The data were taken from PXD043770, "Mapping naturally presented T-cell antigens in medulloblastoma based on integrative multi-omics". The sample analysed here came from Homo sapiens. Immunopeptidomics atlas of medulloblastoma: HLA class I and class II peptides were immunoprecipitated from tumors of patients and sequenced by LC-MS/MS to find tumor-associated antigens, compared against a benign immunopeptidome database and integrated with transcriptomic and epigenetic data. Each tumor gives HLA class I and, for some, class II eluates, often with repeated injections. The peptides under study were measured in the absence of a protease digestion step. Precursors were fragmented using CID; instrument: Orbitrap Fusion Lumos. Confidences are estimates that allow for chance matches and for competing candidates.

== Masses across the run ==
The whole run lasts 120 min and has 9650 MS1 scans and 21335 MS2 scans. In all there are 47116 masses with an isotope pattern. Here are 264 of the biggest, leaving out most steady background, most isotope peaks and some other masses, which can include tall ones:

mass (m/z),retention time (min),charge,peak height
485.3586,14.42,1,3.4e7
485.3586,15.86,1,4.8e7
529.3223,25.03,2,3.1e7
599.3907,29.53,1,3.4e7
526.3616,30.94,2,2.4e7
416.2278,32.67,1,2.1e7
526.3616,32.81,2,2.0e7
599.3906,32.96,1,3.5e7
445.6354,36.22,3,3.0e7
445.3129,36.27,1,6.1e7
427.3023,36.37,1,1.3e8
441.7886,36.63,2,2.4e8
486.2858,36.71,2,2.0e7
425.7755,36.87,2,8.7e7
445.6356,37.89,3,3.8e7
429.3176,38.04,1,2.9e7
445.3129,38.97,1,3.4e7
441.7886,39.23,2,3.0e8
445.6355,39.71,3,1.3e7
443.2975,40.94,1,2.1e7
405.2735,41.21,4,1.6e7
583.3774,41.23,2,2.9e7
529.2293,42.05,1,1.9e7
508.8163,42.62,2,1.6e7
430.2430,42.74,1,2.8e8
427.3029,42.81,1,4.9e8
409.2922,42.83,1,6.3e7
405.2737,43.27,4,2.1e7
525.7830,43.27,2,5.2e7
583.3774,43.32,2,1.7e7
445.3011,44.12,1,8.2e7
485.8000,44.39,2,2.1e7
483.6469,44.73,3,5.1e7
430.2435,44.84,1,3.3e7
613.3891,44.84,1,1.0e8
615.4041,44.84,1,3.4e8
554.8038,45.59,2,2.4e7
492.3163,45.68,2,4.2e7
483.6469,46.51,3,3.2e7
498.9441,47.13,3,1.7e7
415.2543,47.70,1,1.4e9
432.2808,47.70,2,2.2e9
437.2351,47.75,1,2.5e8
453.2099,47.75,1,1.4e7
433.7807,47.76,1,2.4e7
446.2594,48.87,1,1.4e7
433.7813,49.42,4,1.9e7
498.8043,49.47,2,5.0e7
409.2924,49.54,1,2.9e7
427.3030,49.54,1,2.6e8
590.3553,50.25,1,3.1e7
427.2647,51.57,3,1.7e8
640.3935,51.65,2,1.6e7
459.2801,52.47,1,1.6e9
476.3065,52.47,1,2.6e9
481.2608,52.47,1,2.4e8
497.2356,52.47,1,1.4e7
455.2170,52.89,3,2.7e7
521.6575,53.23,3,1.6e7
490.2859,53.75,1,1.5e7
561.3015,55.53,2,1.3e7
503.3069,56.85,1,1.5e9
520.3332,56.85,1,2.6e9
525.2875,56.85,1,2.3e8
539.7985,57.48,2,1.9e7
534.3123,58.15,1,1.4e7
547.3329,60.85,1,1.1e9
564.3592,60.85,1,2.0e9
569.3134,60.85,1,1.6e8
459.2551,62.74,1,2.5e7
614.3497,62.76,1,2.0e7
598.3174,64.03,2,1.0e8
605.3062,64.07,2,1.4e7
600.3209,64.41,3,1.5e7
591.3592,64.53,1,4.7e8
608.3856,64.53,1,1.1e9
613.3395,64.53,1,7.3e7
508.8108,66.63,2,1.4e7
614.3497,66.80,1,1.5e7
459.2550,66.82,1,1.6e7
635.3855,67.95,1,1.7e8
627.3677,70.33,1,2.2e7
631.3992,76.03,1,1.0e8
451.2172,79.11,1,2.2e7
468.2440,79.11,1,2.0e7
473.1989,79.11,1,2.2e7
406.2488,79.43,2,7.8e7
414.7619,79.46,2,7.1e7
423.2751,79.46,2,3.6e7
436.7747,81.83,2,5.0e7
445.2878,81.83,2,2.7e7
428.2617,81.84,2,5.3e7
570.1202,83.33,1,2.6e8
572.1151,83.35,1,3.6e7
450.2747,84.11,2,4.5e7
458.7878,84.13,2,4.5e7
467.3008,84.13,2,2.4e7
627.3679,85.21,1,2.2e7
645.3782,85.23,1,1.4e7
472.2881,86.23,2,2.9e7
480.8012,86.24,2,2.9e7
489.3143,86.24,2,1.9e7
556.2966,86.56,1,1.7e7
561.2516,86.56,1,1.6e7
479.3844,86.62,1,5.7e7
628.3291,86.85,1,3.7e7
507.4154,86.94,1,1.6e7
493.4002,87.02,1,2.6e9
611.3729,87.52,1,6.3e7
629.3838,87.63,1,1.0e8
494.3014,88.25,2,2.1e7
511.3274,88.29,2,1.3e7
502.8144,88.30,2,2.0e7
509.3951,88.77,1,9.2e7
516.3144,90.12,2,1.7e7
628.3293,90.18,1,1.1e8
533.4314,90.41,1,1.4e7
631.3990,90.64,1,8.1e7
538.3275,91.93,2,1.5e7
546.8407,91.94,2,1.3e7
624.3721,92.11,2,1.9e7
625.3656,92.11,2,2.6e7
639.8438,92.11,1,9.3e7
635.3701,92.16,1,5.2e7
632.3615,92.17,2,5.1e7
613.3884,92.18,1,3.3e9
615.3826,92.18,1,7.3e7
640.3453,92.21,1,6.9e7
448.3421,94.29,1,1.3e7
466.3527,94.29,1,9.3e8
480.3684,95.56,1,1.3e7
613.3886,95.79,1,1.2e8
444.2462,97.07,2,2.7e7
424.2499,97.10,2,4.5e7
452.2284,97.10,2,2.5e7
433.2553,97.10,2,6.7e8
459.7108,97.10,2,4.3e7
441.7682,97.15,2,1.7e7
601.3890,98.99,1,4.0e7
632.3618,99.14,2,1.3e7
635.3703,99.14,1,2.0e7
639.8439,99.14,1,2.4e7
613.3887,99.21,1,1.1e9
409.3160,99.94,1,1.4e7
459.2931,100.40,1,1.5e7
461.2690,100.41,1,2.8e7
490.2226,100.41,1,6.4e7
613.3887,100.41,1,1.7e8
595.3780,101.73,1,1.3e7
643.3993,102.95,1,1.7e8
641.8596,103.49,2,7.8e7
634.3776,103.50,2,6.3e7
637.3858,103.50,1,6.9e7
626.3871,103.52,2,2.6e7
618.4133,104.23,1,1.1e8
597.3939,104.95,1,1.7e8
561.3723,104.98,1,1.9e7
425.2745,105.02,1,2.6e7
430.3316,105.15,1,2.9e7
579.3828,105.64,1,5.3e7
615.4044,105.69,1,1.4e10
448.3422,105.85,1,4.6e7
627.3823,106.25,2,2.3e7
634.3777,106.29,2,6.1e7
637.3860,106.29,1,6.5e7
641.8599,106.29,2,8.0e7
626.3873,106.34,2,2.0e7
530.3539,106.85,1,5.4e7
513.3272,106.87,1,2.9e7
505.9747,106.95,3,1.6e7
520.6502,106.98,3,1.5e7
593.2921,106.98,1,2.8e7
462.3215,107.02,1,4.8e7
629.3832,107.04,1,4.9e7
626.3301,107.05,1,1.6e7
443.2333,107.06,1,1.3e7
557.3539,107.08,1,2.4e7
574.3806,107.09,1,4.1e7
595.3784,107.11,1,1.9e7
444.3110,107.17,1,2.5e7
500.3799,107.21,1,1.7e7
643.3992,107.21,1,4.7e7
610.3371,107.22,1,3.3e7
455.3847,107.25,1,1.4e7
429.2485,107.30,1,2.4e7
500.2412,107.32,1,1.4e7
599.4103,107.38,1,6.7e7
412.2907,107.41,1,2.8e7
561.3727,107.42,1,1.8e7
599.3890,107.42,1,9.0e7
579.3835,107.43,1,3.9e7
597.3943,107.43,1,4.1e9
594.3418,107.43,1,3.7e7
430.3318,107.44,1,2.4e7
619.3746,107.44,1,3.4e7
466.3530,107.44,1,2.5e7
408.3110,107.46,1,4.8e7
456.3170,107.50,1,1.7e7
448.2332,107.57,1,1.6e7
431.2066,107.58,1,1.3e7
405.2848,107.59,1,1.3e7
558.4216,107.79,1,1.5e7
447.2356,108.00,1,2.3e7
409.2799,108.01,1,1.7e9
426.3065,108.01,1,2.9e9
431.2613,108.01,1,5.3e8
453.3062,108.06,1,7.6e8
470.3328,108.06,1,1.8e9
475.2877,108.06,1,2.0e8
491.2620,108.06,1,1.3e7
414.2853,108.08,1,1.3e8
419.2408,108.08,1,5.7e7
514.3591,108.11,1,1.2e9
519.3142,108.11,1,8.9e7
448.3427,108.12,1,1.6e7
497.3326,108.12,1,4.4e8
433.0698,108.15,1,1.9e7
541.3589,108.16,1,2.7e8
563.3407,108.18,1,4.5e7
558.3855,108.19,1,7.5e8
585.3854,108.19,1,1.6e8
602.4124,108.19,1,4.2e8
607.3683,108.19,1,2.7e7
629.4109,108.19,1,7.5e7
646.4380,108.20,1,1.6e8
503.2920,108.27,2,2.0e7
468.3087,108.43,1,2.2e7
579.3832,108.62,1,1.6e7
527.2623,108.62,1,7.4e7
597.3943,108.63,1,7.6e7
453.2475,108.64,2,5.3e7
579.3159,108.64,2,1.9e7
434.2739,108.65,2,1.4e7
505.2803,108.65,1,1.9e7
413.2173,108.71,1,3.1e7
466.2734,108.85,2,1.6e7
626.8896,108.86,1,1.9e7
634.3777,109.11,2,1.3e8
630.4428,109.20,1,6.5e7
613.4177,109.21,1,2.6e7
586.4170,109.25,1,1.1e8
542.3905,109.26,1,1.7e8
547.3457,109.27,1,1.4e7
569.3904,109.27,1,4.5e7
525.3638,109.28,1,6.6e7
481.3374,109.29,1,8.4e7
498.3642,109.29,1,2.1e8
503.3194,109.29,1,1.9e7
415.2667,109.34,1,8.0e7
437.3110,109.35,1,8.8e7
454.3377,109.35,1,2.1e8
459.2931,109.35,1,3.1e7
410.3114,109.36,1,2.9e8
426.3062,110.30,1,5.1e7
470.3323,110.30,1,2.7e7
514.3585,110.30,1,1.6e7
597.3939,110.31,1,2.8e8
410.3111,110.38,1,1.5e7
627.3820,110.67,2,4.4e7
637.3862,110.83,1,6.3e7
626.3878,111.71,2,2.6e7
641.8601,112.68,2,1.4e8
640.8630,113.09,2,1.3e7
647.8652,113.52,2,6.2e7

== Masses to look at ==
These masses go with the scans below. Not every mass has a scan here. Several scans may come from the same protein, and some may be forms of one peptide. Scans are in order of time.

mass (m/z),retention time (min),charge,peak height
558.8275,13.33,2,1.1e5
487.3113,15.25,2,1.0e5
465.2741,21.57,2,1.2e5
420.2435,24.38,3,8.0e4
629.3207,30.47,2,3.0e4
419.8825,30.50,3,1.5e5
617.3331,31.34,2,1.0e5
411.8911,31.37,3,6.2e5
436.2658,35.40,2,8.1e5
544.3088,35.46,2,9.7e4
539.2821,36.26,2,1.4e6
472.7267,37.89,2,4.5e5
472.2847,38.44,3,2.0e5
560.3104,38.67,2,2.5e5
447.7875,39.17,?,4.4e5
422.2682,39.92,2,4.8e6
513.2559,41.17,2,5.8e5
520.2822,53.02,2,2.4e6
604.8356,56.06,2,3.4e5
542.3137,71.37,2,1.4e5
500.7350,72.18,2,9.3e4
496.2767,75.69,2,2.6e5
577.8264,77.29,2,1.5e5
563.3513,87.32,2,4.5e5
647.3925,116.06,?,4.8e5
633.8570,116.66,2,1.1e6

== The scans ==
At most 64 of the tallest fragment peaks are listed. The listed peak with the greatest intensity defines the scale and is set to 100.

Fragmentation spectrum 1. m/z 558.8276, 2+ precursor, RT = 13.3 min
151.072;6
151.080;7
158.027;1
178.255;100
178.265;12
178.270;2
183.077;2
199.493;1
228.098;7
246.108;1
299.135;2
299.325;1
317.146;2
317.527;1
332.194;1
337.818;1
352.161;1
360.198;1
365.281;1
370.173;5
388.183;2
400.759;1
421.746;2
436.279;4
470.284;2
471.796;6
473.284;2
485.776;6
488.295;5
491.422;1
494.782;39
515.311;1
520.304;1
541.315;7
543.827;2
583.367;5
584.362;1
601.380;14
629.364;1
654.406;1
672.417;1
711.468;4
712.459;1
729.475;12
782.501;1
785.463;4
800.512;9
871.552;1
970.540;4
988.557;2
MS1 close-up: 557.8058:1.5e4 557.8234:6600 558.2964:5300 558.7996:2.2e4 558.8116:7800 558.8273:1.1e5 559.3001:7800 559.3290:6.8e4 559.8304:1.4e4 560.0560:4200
Potential peptides:
1. SSAAAKLRGQK | high, 99%
Fragment annotation: b3-H2O (228.098), b3 (246.108), b4-H2O (299.135), b4 (317.146), y3 (332.194), b5-H2O (370.173), b5 (388.183), y7++ (400.759), b9++ (421.746), y8++ (436.279), y4-H2O (470.284), y9++ (471.796), b10++ (485.776), y4 (488.295), y10++ (515.311), y5 (601.380), b7 (629.364), y6 (729.475), b8 (785.463), y7 (800.512), y8 (871.552), b10 (970.540)

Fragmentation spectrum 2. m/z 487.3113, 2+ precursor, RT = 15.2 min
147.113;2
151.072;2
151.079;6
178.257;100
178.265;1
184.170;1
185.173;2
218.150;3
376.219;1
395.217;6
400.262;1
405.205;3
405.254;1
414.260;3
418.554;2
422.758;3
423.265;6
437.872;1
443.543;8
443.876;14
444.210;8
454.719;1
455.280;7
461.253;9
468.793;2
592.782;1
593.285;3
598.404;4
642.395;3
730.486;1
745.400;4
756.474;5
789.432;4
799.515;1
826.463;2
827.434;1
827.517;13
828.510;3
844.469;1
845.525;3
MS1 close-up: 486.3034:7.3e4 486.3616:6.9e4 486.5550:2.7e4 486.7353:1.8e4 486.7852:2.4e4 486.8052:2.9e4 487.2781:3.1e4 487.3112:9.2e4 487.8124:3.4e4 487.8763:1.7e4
Potential peptides:
1. SRKLLSAAK | fairly high, 90%
Fragment annotation: y1 (147.113), y2 (218.150), y4 (376.219), b8-H2O++ (405.254), b8++ (414.260), b5 (598.404), y7 (730.486), b7 (756.474), a8 (799.515), b8 (827.517)

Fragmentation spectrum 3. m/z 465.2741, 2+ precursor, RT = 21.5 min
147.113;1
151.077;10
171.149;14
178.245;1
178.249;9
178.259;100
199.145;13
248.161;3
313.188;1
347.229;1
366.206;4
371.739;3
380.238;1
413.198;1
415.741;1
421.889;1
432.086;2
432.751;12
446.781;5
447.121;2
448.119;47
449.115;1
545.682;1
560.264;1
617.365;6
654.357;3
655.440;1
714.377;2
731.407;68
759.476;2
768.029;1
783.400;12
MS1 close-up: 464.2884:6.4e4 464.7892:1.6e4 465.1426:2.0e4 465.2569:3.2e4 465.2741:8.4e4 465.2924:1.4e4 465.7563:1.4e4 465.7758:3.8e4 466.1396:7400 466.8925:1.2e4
Potential peptides:
1. VVNGNVVTK | high, 99%
Fragment annotation: y1 (147.113), a2 (171.149), b2 (199.145), y2 (248.161), b3 (313.188), y3 (347.229), y7++ (366.206), y8++ (415.741), y6 (617.365), y7-NH3 (714.377), y7 (731.407)

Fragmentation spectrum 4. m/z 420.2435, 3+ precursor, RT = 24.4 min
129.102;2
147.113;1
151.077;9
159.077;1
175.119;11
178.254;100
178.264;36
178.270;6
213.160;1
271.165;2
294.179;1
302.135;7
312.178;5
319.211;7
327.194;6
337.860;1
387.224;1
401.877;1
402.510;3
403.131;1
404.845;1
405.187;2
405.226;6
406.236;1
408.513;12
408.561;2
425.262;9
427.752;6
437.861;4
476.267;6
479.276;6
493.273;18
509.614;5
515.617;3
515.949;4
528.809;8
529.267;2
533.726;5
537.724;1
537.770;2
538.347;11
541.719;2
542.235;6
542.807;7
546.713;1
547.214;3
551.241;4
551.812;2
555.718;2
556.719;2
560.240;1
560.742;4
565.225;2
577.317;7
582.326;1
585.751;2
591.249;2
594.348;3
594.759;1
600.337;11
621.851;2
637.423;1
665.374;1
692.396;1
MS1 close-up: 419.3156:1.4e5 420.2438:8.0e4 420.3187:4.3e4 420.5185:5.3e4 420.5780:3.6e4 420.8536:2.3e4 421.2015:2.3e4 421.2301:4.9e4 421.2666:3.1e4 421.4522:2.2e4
Potential peptides:
1. ASRRGNVIMVR | fairly high, 90%
Fragment annotation: b2 (159.077), y1 (175.119), y3 (405.226), b8++ (427.752), b9++ (493.273), b10++ (542.807), y10++ (594.348)

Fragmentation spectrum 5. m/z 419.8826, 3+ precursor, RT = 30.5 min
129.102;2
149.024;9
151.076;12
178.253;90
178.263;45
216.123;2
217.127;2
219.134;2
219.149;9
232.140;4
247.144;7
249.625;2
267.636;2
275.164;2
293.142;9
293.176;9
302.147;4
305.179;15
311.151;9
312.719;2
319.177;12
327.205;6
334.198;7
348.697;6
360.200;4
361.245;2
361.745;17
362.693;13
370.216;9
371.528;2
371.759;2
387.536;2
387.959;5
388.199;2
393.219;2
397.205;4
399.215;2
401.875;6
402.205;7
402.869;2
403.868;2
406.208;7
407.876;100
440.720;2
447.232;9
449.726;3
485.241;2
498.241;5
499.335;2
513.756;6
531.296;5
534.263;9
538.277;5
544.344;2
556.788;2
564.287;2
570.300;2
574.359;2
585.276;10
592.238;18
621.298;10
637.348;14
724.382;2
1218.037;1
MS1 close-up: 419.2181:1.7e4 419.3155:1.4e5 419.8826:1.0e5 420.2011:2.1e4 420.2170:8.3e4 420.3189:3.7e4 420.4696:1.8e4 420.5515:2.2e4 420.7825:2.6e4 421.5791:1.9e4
Potential peptides:
1. SRFFVSSSQGR | high, 99%
Fragment annotation: y2 (232.140), y5++ (267.636), y6-H2O++ (302.147), y6++ (311.151), b5++ (319.177), y3 (360.200), b6++ (362.693), b7-H2O++ (397.205), b7++ (406.208), b8-H2O++ (440.720), y4 (447.232), b8++ (449.726), b9++ (513.756), y5 (534.263), b4 (538.277), y6 (621.298), b5 (637.348), b6 (724.382)

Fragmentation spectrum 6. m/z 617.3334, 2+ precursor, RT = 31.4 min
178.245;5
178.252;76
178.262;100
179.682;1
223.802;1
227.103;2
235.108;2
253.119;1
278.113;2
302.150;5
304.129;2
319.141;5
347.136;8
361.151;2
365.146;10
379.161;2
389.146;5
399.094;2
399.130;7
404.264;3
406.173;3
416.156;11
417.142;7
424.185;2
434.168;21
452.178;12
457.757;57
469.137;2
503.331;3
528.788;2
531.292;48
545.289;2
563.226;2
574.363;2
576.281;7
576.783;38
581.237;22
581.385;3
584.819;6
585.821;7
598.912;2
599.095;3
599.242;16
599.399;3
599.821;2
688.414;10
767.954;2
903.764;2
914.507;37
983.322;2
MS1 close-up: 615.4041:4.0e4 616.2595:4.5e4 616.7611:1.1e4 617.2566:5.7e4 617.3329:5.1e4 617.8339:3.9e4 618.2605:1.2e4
Potential peptides:
1. ATFPENAVTKR | high, 99%
Fragment annotation: b3-H2O (302.150), y3 (404.264), y8++ (457.757), y4 (503.331), y9++ (531.292), y5 (574.363), y6 (688.414), y8 (914.507)

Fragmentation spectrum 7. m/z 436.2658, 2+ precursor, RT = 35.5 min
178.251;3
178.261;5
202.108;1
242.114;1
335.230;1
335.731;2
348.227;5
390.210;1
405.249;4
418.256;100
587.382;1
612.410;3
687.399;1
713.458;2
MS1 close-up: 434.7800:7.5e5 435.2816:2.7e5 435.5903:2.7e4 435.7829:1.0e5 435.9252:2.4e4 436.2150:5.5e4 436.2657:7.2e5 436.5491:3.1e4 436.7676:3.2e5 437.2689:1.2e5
Potential peptides:
1. GTTPLAIAK | fairly high, 90%
Fragment annotation: b3-H2O (242.114), y7-H2O++ (348.227), y6 (612.410), y7 (713.458)

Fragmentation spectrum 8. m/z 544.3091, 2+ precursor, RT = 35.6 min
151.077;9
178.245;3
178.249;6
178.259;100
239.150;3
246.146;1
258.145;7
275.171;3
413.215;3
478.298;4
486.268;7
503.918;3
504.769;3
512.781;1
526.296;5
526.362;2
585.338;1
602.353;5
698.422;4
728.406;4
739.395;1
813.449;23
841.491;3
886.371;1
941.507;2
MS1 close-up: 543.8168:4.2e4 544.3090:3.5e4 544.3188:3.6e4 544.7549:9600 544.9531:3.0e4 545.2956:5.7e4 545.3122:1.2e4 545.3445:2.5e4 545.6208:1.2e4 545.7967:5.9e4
Potential peptides:
1. RITDVLDQK | high, 99%
Fragment annotation: y2-NH3 (258.145), y2 (275.171), b4 (486.268), b5 (585.338), y5 (602.353), b6 (698.422), b7 (813.449), b8 (941.507)

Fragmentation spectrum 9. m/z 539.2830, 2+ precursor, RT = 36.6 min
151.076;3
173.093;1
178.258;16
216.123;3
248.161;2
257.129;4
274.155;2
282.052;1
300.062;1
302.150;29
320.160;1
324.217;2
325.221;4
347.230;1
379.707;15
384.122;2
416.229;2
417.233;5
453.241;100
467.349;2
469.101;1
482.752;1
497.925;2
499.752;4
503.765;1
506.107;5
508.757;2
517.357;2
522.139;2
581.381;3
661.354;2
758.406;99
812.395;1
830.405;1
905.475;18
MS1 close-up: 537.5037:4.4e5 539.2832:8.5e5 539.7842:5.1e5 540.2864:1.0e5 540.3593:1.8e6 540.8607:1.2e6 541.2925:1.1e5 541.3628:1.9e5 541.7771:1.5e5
Compared with scan 6, the neutral mass is about 156.10 Da lighter. Shifted by that mass, divided by the ion's charge: scan 6's y3 to 248.161 (y2 here), y4 to 347.230 (y3 here), y8 to 758.406 (y7 here), y8++ to 379.707 (y7++ here), y9++ to 453.241 (y8++ here).
Potential peptides:
1. ATFPENAVTK | high, 99%
Fragment annotation: b2 (173.093), y2 (248.161), b3-H2O (302.150), b3 (320.160), y3 (347.230), y7++ (379.707), y8++ (453.241), y9++ (503.765), y6 (661.354), y7 (758.406), b8-H2O (812.395), b8 (830.405), y8 (905.475)

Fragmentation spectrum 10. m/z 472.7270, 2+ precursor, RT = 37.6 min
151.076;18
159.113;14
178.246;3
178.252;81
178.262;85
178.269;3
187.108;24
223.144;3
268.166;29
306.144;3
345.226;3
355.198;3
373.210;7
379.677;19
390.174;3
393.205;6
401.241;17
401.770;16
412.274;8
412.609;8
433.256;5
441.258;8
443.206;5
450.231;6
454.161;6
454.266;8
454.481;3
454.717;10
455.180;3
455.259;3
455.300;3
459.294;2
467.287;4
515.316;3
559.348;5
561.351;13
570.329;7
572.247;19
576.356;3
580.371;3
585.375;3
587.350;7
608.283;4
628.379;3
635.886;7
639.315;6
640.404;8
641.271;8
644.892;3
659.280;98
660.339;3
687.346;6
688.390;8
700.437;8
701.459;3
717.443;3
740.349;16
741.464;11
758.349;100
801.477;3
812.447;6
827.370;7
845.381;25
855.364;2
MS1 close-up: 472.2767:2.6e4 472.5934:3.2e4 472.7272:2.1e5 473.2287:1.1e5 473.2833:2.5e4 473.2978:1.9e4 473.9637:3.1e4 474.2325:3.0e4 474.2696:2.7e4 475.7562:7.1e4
Potential peptides:
1. VSVSEHTW | high, 99%
Fragment annotation: a2 (159.113), b2 (187.108), b3-H2O (268.166), y2 (306.144), b4-H2O (355.198), b4 (373.210), y6++ (379.677), y3 (443.206), y4 (572.247), b6 (639.315), y5-H2O (641.271), y5 (659.280), y6 (758.349), y7-H2O (827.370), y7 (845.381)

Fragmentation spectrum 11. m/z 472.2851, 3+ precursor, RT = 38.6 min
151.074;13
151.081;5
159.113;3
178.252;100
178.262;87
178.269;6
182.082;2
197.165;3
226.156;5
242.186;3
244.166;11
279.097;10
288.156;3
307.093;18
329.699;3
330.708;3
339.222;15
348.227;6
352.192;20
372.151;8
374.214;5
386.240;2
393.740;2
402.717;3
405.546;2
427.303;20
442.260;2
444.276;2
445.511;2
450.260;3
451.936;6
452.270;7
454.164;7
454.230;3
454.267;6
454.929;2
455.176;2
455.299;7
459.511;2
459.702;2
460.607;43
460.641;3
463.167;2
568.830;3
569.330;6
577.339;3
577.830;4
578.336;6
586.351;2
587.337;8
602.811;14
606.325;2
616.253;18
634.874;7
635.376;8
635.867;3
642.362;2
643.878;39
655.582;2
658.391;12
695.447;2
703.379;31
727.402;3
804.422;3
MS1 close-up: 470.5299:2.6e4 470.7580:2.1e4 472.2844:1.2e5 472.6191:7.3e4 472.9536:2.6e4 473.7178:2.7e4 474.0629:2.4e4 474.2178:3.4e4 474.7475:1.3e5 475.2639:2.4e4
Potential peptides:
1. KIKLQTPNTFPK | high, 99%
Fragment annotation: y2-H2O (226.156), b2 (242.186), y2 (244.166), b6-NH3++ (348.227), y6++ (352.192), y7++ (402.717), b10-H2O++ (577.339), b10-NH3++ (577.830), y10-H2O++ (578.336), b10++ (586.351), y10++ (587.337), y5 (606.325), b11++ (634.874), b11++ isotope (635.376), y11++ (643.878), b6-NH3 (695.447), y6 (703.379), y7 (804.422)

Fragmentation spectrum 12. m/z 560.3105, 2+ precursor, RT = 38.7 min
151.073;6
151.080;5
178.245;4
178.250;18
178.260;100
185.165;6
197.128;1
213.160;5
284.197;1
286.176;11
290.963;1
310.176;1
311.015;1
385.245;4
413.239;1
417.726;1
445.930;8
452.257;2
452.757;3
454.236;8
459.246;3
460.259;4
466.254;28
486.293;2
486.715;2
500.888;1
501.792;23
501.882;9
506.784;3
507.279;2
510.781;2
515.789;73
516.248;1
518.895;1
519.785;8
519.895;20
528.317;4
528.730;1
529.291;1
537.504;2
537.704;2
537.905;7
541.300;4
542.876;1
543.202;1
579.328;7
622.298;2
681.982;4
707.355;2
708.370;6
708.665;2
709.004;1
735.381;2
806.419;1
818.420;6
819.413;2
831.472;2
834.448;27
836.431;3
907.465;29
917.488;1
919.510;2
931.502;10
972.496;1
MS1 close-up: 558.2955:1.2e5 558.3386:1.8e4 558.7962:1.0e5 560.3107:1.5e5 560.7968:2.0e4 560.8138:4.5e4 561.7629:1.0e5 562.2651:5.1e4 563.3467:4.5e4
Potential peptides:
1. LVAQEGHVPVA | high, 99%
Fragment annotation: a2 (185.165), internal VP (197.128), b2 (213.160), b3 (284.197), y3 (286.176), y4 (385.245), b8++ (417.726), y9++ (454.236), b9++ (466.254), b10-H2O++ (506.784), b10-NH3++ (507.279), b10++ (515.789), b5 (541.300), y6 (579.328), y7 (708.370), b7 (735.381), y8-H2O (818.420), b8 (834.448), y8 (836.431), y9 (907.465), b9 (931.502)

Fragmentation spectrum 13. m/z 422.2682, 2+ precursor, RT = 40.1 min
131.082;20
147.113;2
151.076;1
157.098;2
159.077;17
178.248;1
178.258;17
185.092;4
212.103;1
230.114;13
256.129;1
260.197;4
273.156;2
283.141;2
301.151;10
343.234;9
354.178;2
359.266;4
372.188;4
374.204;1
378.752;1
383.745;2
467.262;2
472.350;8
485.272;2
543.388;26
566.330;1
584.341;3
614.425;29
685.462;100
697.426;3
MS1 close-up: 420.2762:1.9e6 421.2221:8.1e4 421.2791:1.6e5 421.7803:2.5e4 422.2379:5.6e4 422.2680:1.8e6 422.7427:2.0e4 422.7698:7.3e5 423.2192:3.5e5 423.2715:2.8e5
Potential peptides:
1. SAAAALVLK | high, 99%
Fragment annotation: a2 (131.082), y1 (147.113), b2 (159.077), b3-H2O (212.103), b3 (230.114), y2 (260.197), a4 (273.156), b4-H2O (283.141), b4 (301.151), y7++ (343.234), b5-H2O (354.178), y3 (359.266), b5 (372.188), y8++ (378.752), b6-H2O (467.262), y4 (472.350), b6 (485.272), y5 (543.388), b7-H2O (566.330), b7 (584.341), y6 (614.425), y7 (685.462), b8 (697.426)

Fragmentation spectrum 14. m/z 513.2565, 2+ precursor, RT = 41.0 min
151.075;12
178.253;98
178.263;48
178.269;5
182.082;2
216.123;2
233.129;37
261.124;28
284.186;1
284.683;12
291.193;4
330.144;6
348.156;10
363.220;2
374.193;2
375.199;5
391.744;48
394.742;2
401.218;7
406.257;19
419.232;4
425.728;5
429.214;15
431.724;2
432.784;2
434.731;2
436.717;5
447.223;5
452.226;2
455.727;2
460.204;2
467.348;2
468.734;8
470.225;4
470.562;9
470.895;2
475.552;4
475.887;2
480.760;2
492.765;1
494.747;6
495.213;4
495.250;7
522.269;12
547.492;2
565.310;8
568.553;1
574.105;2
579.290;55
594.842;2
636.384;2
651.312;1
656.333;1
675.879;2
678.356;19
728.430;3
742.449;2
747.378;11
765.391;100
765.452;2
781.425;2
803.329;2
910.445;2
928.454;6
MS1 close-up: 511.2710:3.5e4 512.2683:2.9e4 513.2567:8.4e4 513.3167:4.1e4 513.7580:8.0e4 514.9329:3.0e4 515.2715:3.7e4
Potential peptides:
1. PYSVGFREA | high, 99%
Fragment annotation: a2 (233.129), b2 (261.124), b3-H2O (330.144), b3 (348.156), y7-H2O++ (374.193), y3 (375.199), a4 (419.232), b4-H2O (429.214), b4 (447.223), y8-H2O++ (455.727), b8++ (468.734), y4 (522.269), y5 (579.290), b6 (651.312), y6 (678.356), y7-H2O (747.378), y7 (765.391), y8-H2O (910.445), y8 (928.454)

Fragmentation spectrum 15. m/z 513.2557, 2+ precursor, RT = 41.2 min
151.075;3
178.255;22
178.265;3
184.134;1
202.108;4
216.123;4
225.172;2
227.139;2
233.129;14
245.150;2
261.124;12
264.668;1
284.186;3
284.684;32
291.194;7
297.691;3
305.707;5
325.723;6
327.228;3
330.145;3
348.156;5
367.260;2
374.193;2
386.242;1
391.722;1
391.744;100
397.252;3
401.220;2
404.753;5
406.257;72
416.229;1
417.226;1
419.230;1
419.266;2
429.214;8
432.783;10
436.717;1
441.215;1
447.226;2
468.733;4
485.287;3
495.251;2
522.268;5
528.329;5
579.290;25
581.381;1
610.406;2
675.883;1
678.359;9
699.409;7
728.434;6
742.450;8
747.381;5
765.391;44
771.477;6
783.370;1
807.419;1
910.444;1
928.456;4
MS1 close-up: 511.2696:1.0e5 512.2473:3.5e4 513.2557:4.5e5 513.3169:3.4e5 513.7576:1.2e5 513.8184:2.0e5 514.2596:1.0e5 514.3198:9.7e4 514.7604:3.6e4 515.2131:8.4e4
Same precursor as scan 14 and at about the same time. The peaks in common include scan 14's b3, b4, b8++, y4, y5, y6, y7 and y8.
Potential peptides:
1. PYSVGFREA | high, 99%
Fragment annotation: a2 (233.129), b2 (261.124), b3-H2O (330.145), b3 (348.156), y7-H2O++ (374.193), a4 (419.230), b4-H2O (429.214), b4 (447.226), b8++ (468.733), y4 (522.268), y5 (579.290), y6 (678.359), y7-H2O (747.381), y7 (765.391), b7 (807.419), y8-H2O (910.444), y8 (928.456)

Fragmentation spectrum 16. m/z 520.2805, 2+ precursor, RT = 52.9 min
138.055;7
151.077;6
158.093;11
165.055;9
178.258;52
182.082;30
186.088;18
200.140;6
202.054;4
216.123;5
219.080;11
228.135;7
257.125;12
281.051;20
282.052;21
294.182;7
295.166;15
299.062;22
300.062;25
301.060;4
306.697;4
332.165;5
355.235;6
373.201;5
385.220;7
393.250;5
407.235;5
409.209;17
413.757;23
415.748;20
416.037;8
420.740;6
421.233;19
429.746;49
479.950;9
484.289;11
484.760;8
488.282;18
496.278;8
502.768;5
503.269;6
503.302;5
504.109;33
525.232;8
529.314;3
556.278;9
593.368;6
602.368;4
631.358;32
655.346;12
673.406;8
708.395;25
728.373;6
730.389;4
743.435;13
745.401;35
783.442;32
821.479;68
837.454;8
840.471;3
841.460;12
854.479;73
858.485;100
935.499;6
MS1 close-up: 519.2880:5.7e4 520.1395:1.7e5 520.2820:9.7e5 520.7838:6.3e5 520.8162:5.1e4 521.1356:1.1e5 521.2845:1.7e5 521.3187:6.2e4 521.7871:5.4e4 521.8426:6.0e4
Potential peptides:
1. NAAKVFNLY | high, 99%
Fragment annotation: a2 (158.093), y1 (182.082), b2 (186.088), internal AK (200.140), internal NL (228.135), b3 (257.125), y2 (295.166), b7++ (373.201), b4 (385.220), y3 (409.209), b8-H2O++ (420.740), b8-NH3++ (421.233), b8++ (429.746), b5 (484.289), y4 (556.278), b6 (631.358), y5 (655.346), b7-NH3 (728.373), b7 (745.401), y6 (783.442), y7-NH3 (837.454), b8-H2O (840.471), b8-NH3 (841.460), y7 (854.479), b8 (858.485)
Likely co-fragmented peptide: AM(ox)LDTVVFK/2 at m/z 520.28, with b2 (219.080), y2 (294.182), b3 (332.165), y3 (393.250), y5 (593.368), y6 (708.395), y7 (821.479)

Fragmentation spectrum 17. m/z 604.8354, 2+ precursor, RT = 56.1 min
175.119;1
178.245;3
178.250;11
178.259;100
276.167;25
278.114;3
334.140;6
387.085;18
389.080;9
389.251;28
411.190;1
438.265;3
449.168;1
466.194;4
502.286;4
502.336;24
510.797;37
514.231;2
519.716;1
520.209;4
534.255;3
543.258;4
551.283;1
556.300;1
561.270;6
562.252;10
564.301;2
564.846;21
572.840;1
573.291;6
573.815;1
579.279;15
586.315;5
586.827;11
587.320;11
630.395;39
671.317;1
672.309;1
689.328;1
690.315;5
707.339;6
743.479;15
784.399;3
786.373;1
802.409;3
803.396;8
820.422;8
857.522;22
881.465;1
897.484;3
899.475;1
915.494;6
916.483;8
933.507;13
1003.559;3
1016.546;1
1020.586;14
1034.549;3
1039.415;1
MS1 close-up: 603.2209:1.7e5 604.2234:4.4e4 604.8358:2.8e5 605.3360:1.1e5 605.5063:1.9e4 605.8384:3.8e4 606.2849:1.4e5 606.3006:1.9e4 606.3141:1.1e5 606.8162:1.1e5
Potential peptides:
1. STYNLQILTR | high, 99%
Fragment annotation: y1 (175.119), y2 (276.167), internal YN (278.114), b3-H2O (334.140), y3 (389.251), b4-NH3 (449.168), b4 (466.194), y8-NH3++ (502.286), y4 (502.336), y8++ (510.797), a5 (551.283), b5-H2O (561.270), b5-NH3 (562.252), b5 (579.279), y5 (630.395), b6-H2O (689.328), b6-NH3 (690.315), b6 (707.339), y6 (743.479), b7-H2O (802.409), b7-NH3 (803.396), b7 (820.422), y7 (857.522), b8-H2O (915.494), b8-NH3 (916.483), b8 (933.507), y8-NH3 (1003.559), b9-H2O (1016.546), y8 (1020.586), b9 (1034.549)

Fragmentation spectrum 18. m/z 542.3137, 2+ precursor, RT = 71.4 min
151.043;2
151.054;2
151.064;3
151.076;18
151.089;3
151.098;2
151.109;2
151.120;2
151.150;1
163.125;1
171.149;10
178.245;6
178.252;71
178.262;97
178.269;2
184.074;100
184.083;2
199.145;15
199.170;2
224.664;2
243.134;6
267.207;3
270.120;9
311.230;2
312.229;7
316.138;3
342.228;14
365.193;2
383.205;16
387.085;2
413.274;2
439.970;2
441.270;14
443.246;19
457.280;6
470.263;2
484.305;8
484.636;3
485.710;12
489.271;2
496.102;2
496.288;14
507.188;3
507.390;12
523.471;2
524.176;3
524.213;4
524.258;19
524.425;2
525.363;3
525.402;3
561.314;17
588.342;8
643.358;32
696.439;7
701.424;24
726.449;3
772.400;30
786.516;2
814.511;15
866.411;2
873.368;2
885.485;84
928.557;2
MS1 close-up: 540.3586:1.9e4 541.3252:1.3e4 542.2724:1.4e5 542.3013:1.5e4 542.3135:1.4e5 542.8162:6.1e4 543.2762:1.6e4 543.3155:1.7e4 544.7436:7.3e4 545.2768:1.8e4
Potential peptides:
1. VVIEFILNH | high, 99%
Fragment annotation: a2 (171.149), b2 (199.145), y2 (270.120), b3 (312.229), y3-H2O (365.193), y3 (383.205), a4 (413.274), b4 (441.270), y7++ (443.246), internal VIEF (489.271), y4 (496.288), b5 (588.342), y5 (643.358), b6 (701.424), y6 (772.400), a7 (786.516), b7 (814.511), y7 (885.485), b8 (928.557)

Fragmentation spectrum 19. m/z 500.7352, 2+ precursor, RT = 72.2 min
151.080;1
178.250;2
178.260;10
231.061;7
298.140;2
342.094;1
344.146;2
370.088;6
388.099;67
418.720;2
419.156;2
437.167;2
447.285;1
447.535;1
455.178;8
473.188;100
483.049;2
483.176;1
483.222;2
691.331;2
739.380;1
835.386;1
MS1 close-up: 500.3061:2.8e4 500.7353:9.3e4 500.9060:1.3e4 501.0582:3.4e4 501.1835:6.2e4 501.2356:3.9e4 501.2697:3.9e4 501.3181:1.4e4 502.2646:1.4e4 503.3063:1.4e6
Potential peptides:
1. VFDDTLGSF | fairly high, 90%
Fragment annotation: b6 (691.331), b8 (835.386)

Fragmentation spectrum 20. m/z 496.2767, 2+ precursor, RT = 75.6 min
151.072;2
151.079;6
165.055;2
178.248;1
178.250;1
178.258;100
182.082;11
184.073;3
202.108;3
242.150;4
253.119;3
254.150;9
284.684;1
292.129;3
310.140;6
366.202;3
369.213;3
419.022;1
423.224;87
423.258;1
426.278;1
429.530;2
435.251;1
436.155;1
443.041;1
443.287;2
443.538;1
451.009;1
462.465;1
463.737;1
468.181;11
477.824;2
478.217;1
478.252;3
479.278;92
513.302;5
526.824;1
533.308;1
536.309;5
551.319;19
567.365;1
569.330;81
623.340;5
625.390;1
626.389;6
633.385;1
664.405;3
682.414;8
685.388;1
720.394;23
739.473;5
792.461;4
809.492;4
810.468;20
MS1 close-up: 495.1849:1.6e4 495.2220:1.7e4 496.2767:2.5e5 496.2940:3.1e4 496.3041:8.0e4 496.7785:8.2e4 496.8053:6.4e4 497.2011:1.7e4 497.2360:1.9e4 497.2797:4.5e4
Potential peptides:
1. ASLPSILQY | high, 99%
Fragment annotation: y1 (182.082), internal LQ (242.150), b3-H2O (254.150), y2-H2O (292.129), y2 (310.140), b4 (369.213), y3 (423.224), y4 (536.309), b6-H2O (551.319), b6 (569.330), y5 (623.340), b7-H2O (664.405), b7 (682.414), y6 (720.394), b8-H2O (792.461), b8 (810.468)

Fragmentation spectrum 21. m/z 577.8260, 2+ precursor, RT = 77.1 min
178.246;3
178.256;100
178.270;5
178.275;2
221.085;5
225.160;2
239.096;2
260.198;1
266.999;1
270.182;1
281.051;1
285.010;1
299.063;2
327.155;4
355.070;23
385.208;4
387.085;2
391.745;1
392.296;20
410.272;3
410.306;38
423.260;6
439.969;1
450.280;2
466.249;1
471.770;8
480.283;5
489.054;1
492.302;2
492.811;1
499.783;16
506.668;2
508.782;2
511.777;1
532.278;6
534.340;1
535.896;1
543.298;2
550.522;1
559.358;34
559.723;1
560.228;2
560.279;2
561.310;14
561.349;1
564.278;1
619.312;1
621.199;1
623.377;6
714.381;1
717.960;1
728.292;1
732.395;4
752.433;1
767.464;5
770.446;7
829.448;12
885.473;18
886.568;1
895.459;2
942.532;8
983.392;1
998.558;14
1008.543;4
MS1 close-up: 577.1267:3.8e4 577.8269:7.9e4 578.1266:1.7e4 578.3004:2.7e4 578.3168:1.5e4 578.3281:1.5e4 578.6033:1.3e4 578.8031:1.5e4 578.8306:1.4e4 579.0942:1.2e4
Potential peptides:
1. GVIDFSLYLK | high, 99%
Fragment annotation: y2 (260.198), b3 (270.182), b4 (385.208), y3 (423.260), y8++ (499.783), b5 (532.278), b6 (619.312), y5 (623.377), b7-H2O (714.381), b7 (732.395), y6-H2O (752.433), y6 (770.446), y7 (885.473), b8 (895.459), y8 (998.558), b9 (1008.543)

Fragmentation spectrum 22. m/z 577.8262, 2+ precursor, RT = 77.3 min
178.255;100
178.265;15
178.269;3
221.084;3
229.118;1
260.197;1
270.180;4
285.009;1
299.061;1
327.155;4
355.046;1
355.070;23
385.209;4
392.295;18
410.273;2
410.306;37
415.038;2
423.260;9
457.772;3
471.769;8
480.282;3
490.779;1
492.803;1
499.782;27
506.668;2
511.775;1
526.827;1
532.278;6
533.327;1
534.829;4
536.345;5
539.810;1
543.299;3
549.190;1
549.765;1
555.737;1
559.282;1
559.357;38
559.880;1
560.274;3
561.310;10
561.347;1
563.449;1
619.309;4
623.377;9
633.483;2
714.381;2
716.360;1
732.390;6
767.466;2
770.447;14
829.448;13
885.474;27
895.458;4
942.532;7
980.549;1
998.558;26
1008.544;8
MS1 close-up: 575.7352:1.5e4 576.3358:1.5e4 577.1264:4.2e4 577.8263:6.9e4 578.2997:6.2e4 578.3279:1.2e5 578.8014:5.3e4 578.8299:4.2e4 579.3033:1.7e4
Same precursor as scan 21 and at about the same time. Recurring here: scan 21's b9, y2, y3, y5, y6, y7, y8 and y8++.
Potential peptides:
1. GVIDFSLYLK | high, 99%
Fragment annotation: y2 (260.197), b3 (270.180), b4 (385.209), y3 (423.260), y8-H2O++ (490.779), y8++ (499.782), b5 (532.278), y4 (536.345), b6 (619.309), y5 (623.377), b7-H2O (714.381), b7 (732.390), y6 (770.447), y7 (885.474), b8 (895.458), y8-H2O (980.549), y8 (998.558), b9 (1008.544)

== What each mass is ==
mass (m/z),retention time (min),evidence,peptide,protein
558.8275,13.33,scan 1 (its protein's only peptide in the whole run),SSAAAKLRGQK,CENPV (rests on one peptide)
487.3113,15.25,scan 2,SRKLLSAAK,TLN1
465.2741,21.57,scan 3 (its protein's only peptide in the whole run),VVNGNVVTK,PTPRO (rests on one peptide)
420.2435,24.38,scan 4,ASRRGNVIMVR,ANK1
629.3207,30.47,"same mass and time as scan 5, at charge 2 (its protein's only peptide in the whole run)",SRFFVSSSQGR,BSG (rests on one peptide)
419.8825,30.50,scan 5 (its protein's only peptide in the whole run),SRFFVSSSQGR,BSG (rests on one peptide)
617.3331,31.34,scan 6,ATFPENAVTKR,ANK1
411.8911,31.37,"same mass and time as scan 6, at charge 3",ATFPENAVTKR,ANK1
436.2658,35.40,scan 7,GTTPLAIAK,ANK1
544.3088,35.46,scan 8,RITDVLDQK,RUFY1
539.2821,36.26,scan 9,ATFPENAVTK,ANK1
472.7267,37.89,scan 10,VSVSEHTW,ANK1
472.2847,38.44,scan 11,KIKLQTPNTFPK,NOLC1
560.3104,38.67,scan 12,LVAQEGHVPVA,ANK1
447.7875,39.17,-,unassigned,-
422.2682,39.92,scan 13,SAAAALVLK,TLN1
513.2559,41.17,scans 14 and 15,PYSVGFREA,ANK1
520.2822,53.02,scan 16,NAAKVFNLY,DPYSL2
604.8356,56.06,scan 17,STYNLQILTR,HECTD1
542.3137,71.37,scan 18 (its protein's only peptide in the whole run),VVIEFILNH,ARHGAP31 (rests on one peptide)
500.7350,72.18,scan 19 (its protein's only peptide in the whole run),VFDDTLGSF,ARID2 (rests on one peptide)
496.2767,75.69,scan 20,ASLPSILQY,TET2
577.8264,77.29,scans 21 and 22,GVIDFSLYLK,RUFY1
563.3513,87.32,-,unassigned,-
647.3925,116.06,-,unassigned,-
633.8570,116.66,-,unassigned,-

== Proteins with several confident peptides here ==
- Scans 2 and 13: 2 peptides of Talin-1 (TLN1, Q9Y490). These scans cover residues 677-685 and 853-861 of its 2541 residues.
- Scans 4, 6, 7, 9, 10, 12, 14 and 15: 7 peptides of Ankyrin-1 (ANK1, P16157). These scans cover residues 2-10, 246-256, 674-684, 767-775, 1093-1103 and 1755-1762 of its 1881 residues.
- Scans 8, 21 and 22: 2 peptides of RUN and FYVE domain-containing protein 1 (RUFY1, Q96T51). These scans cover residues 278-287 and 300-308 of its 708 residues.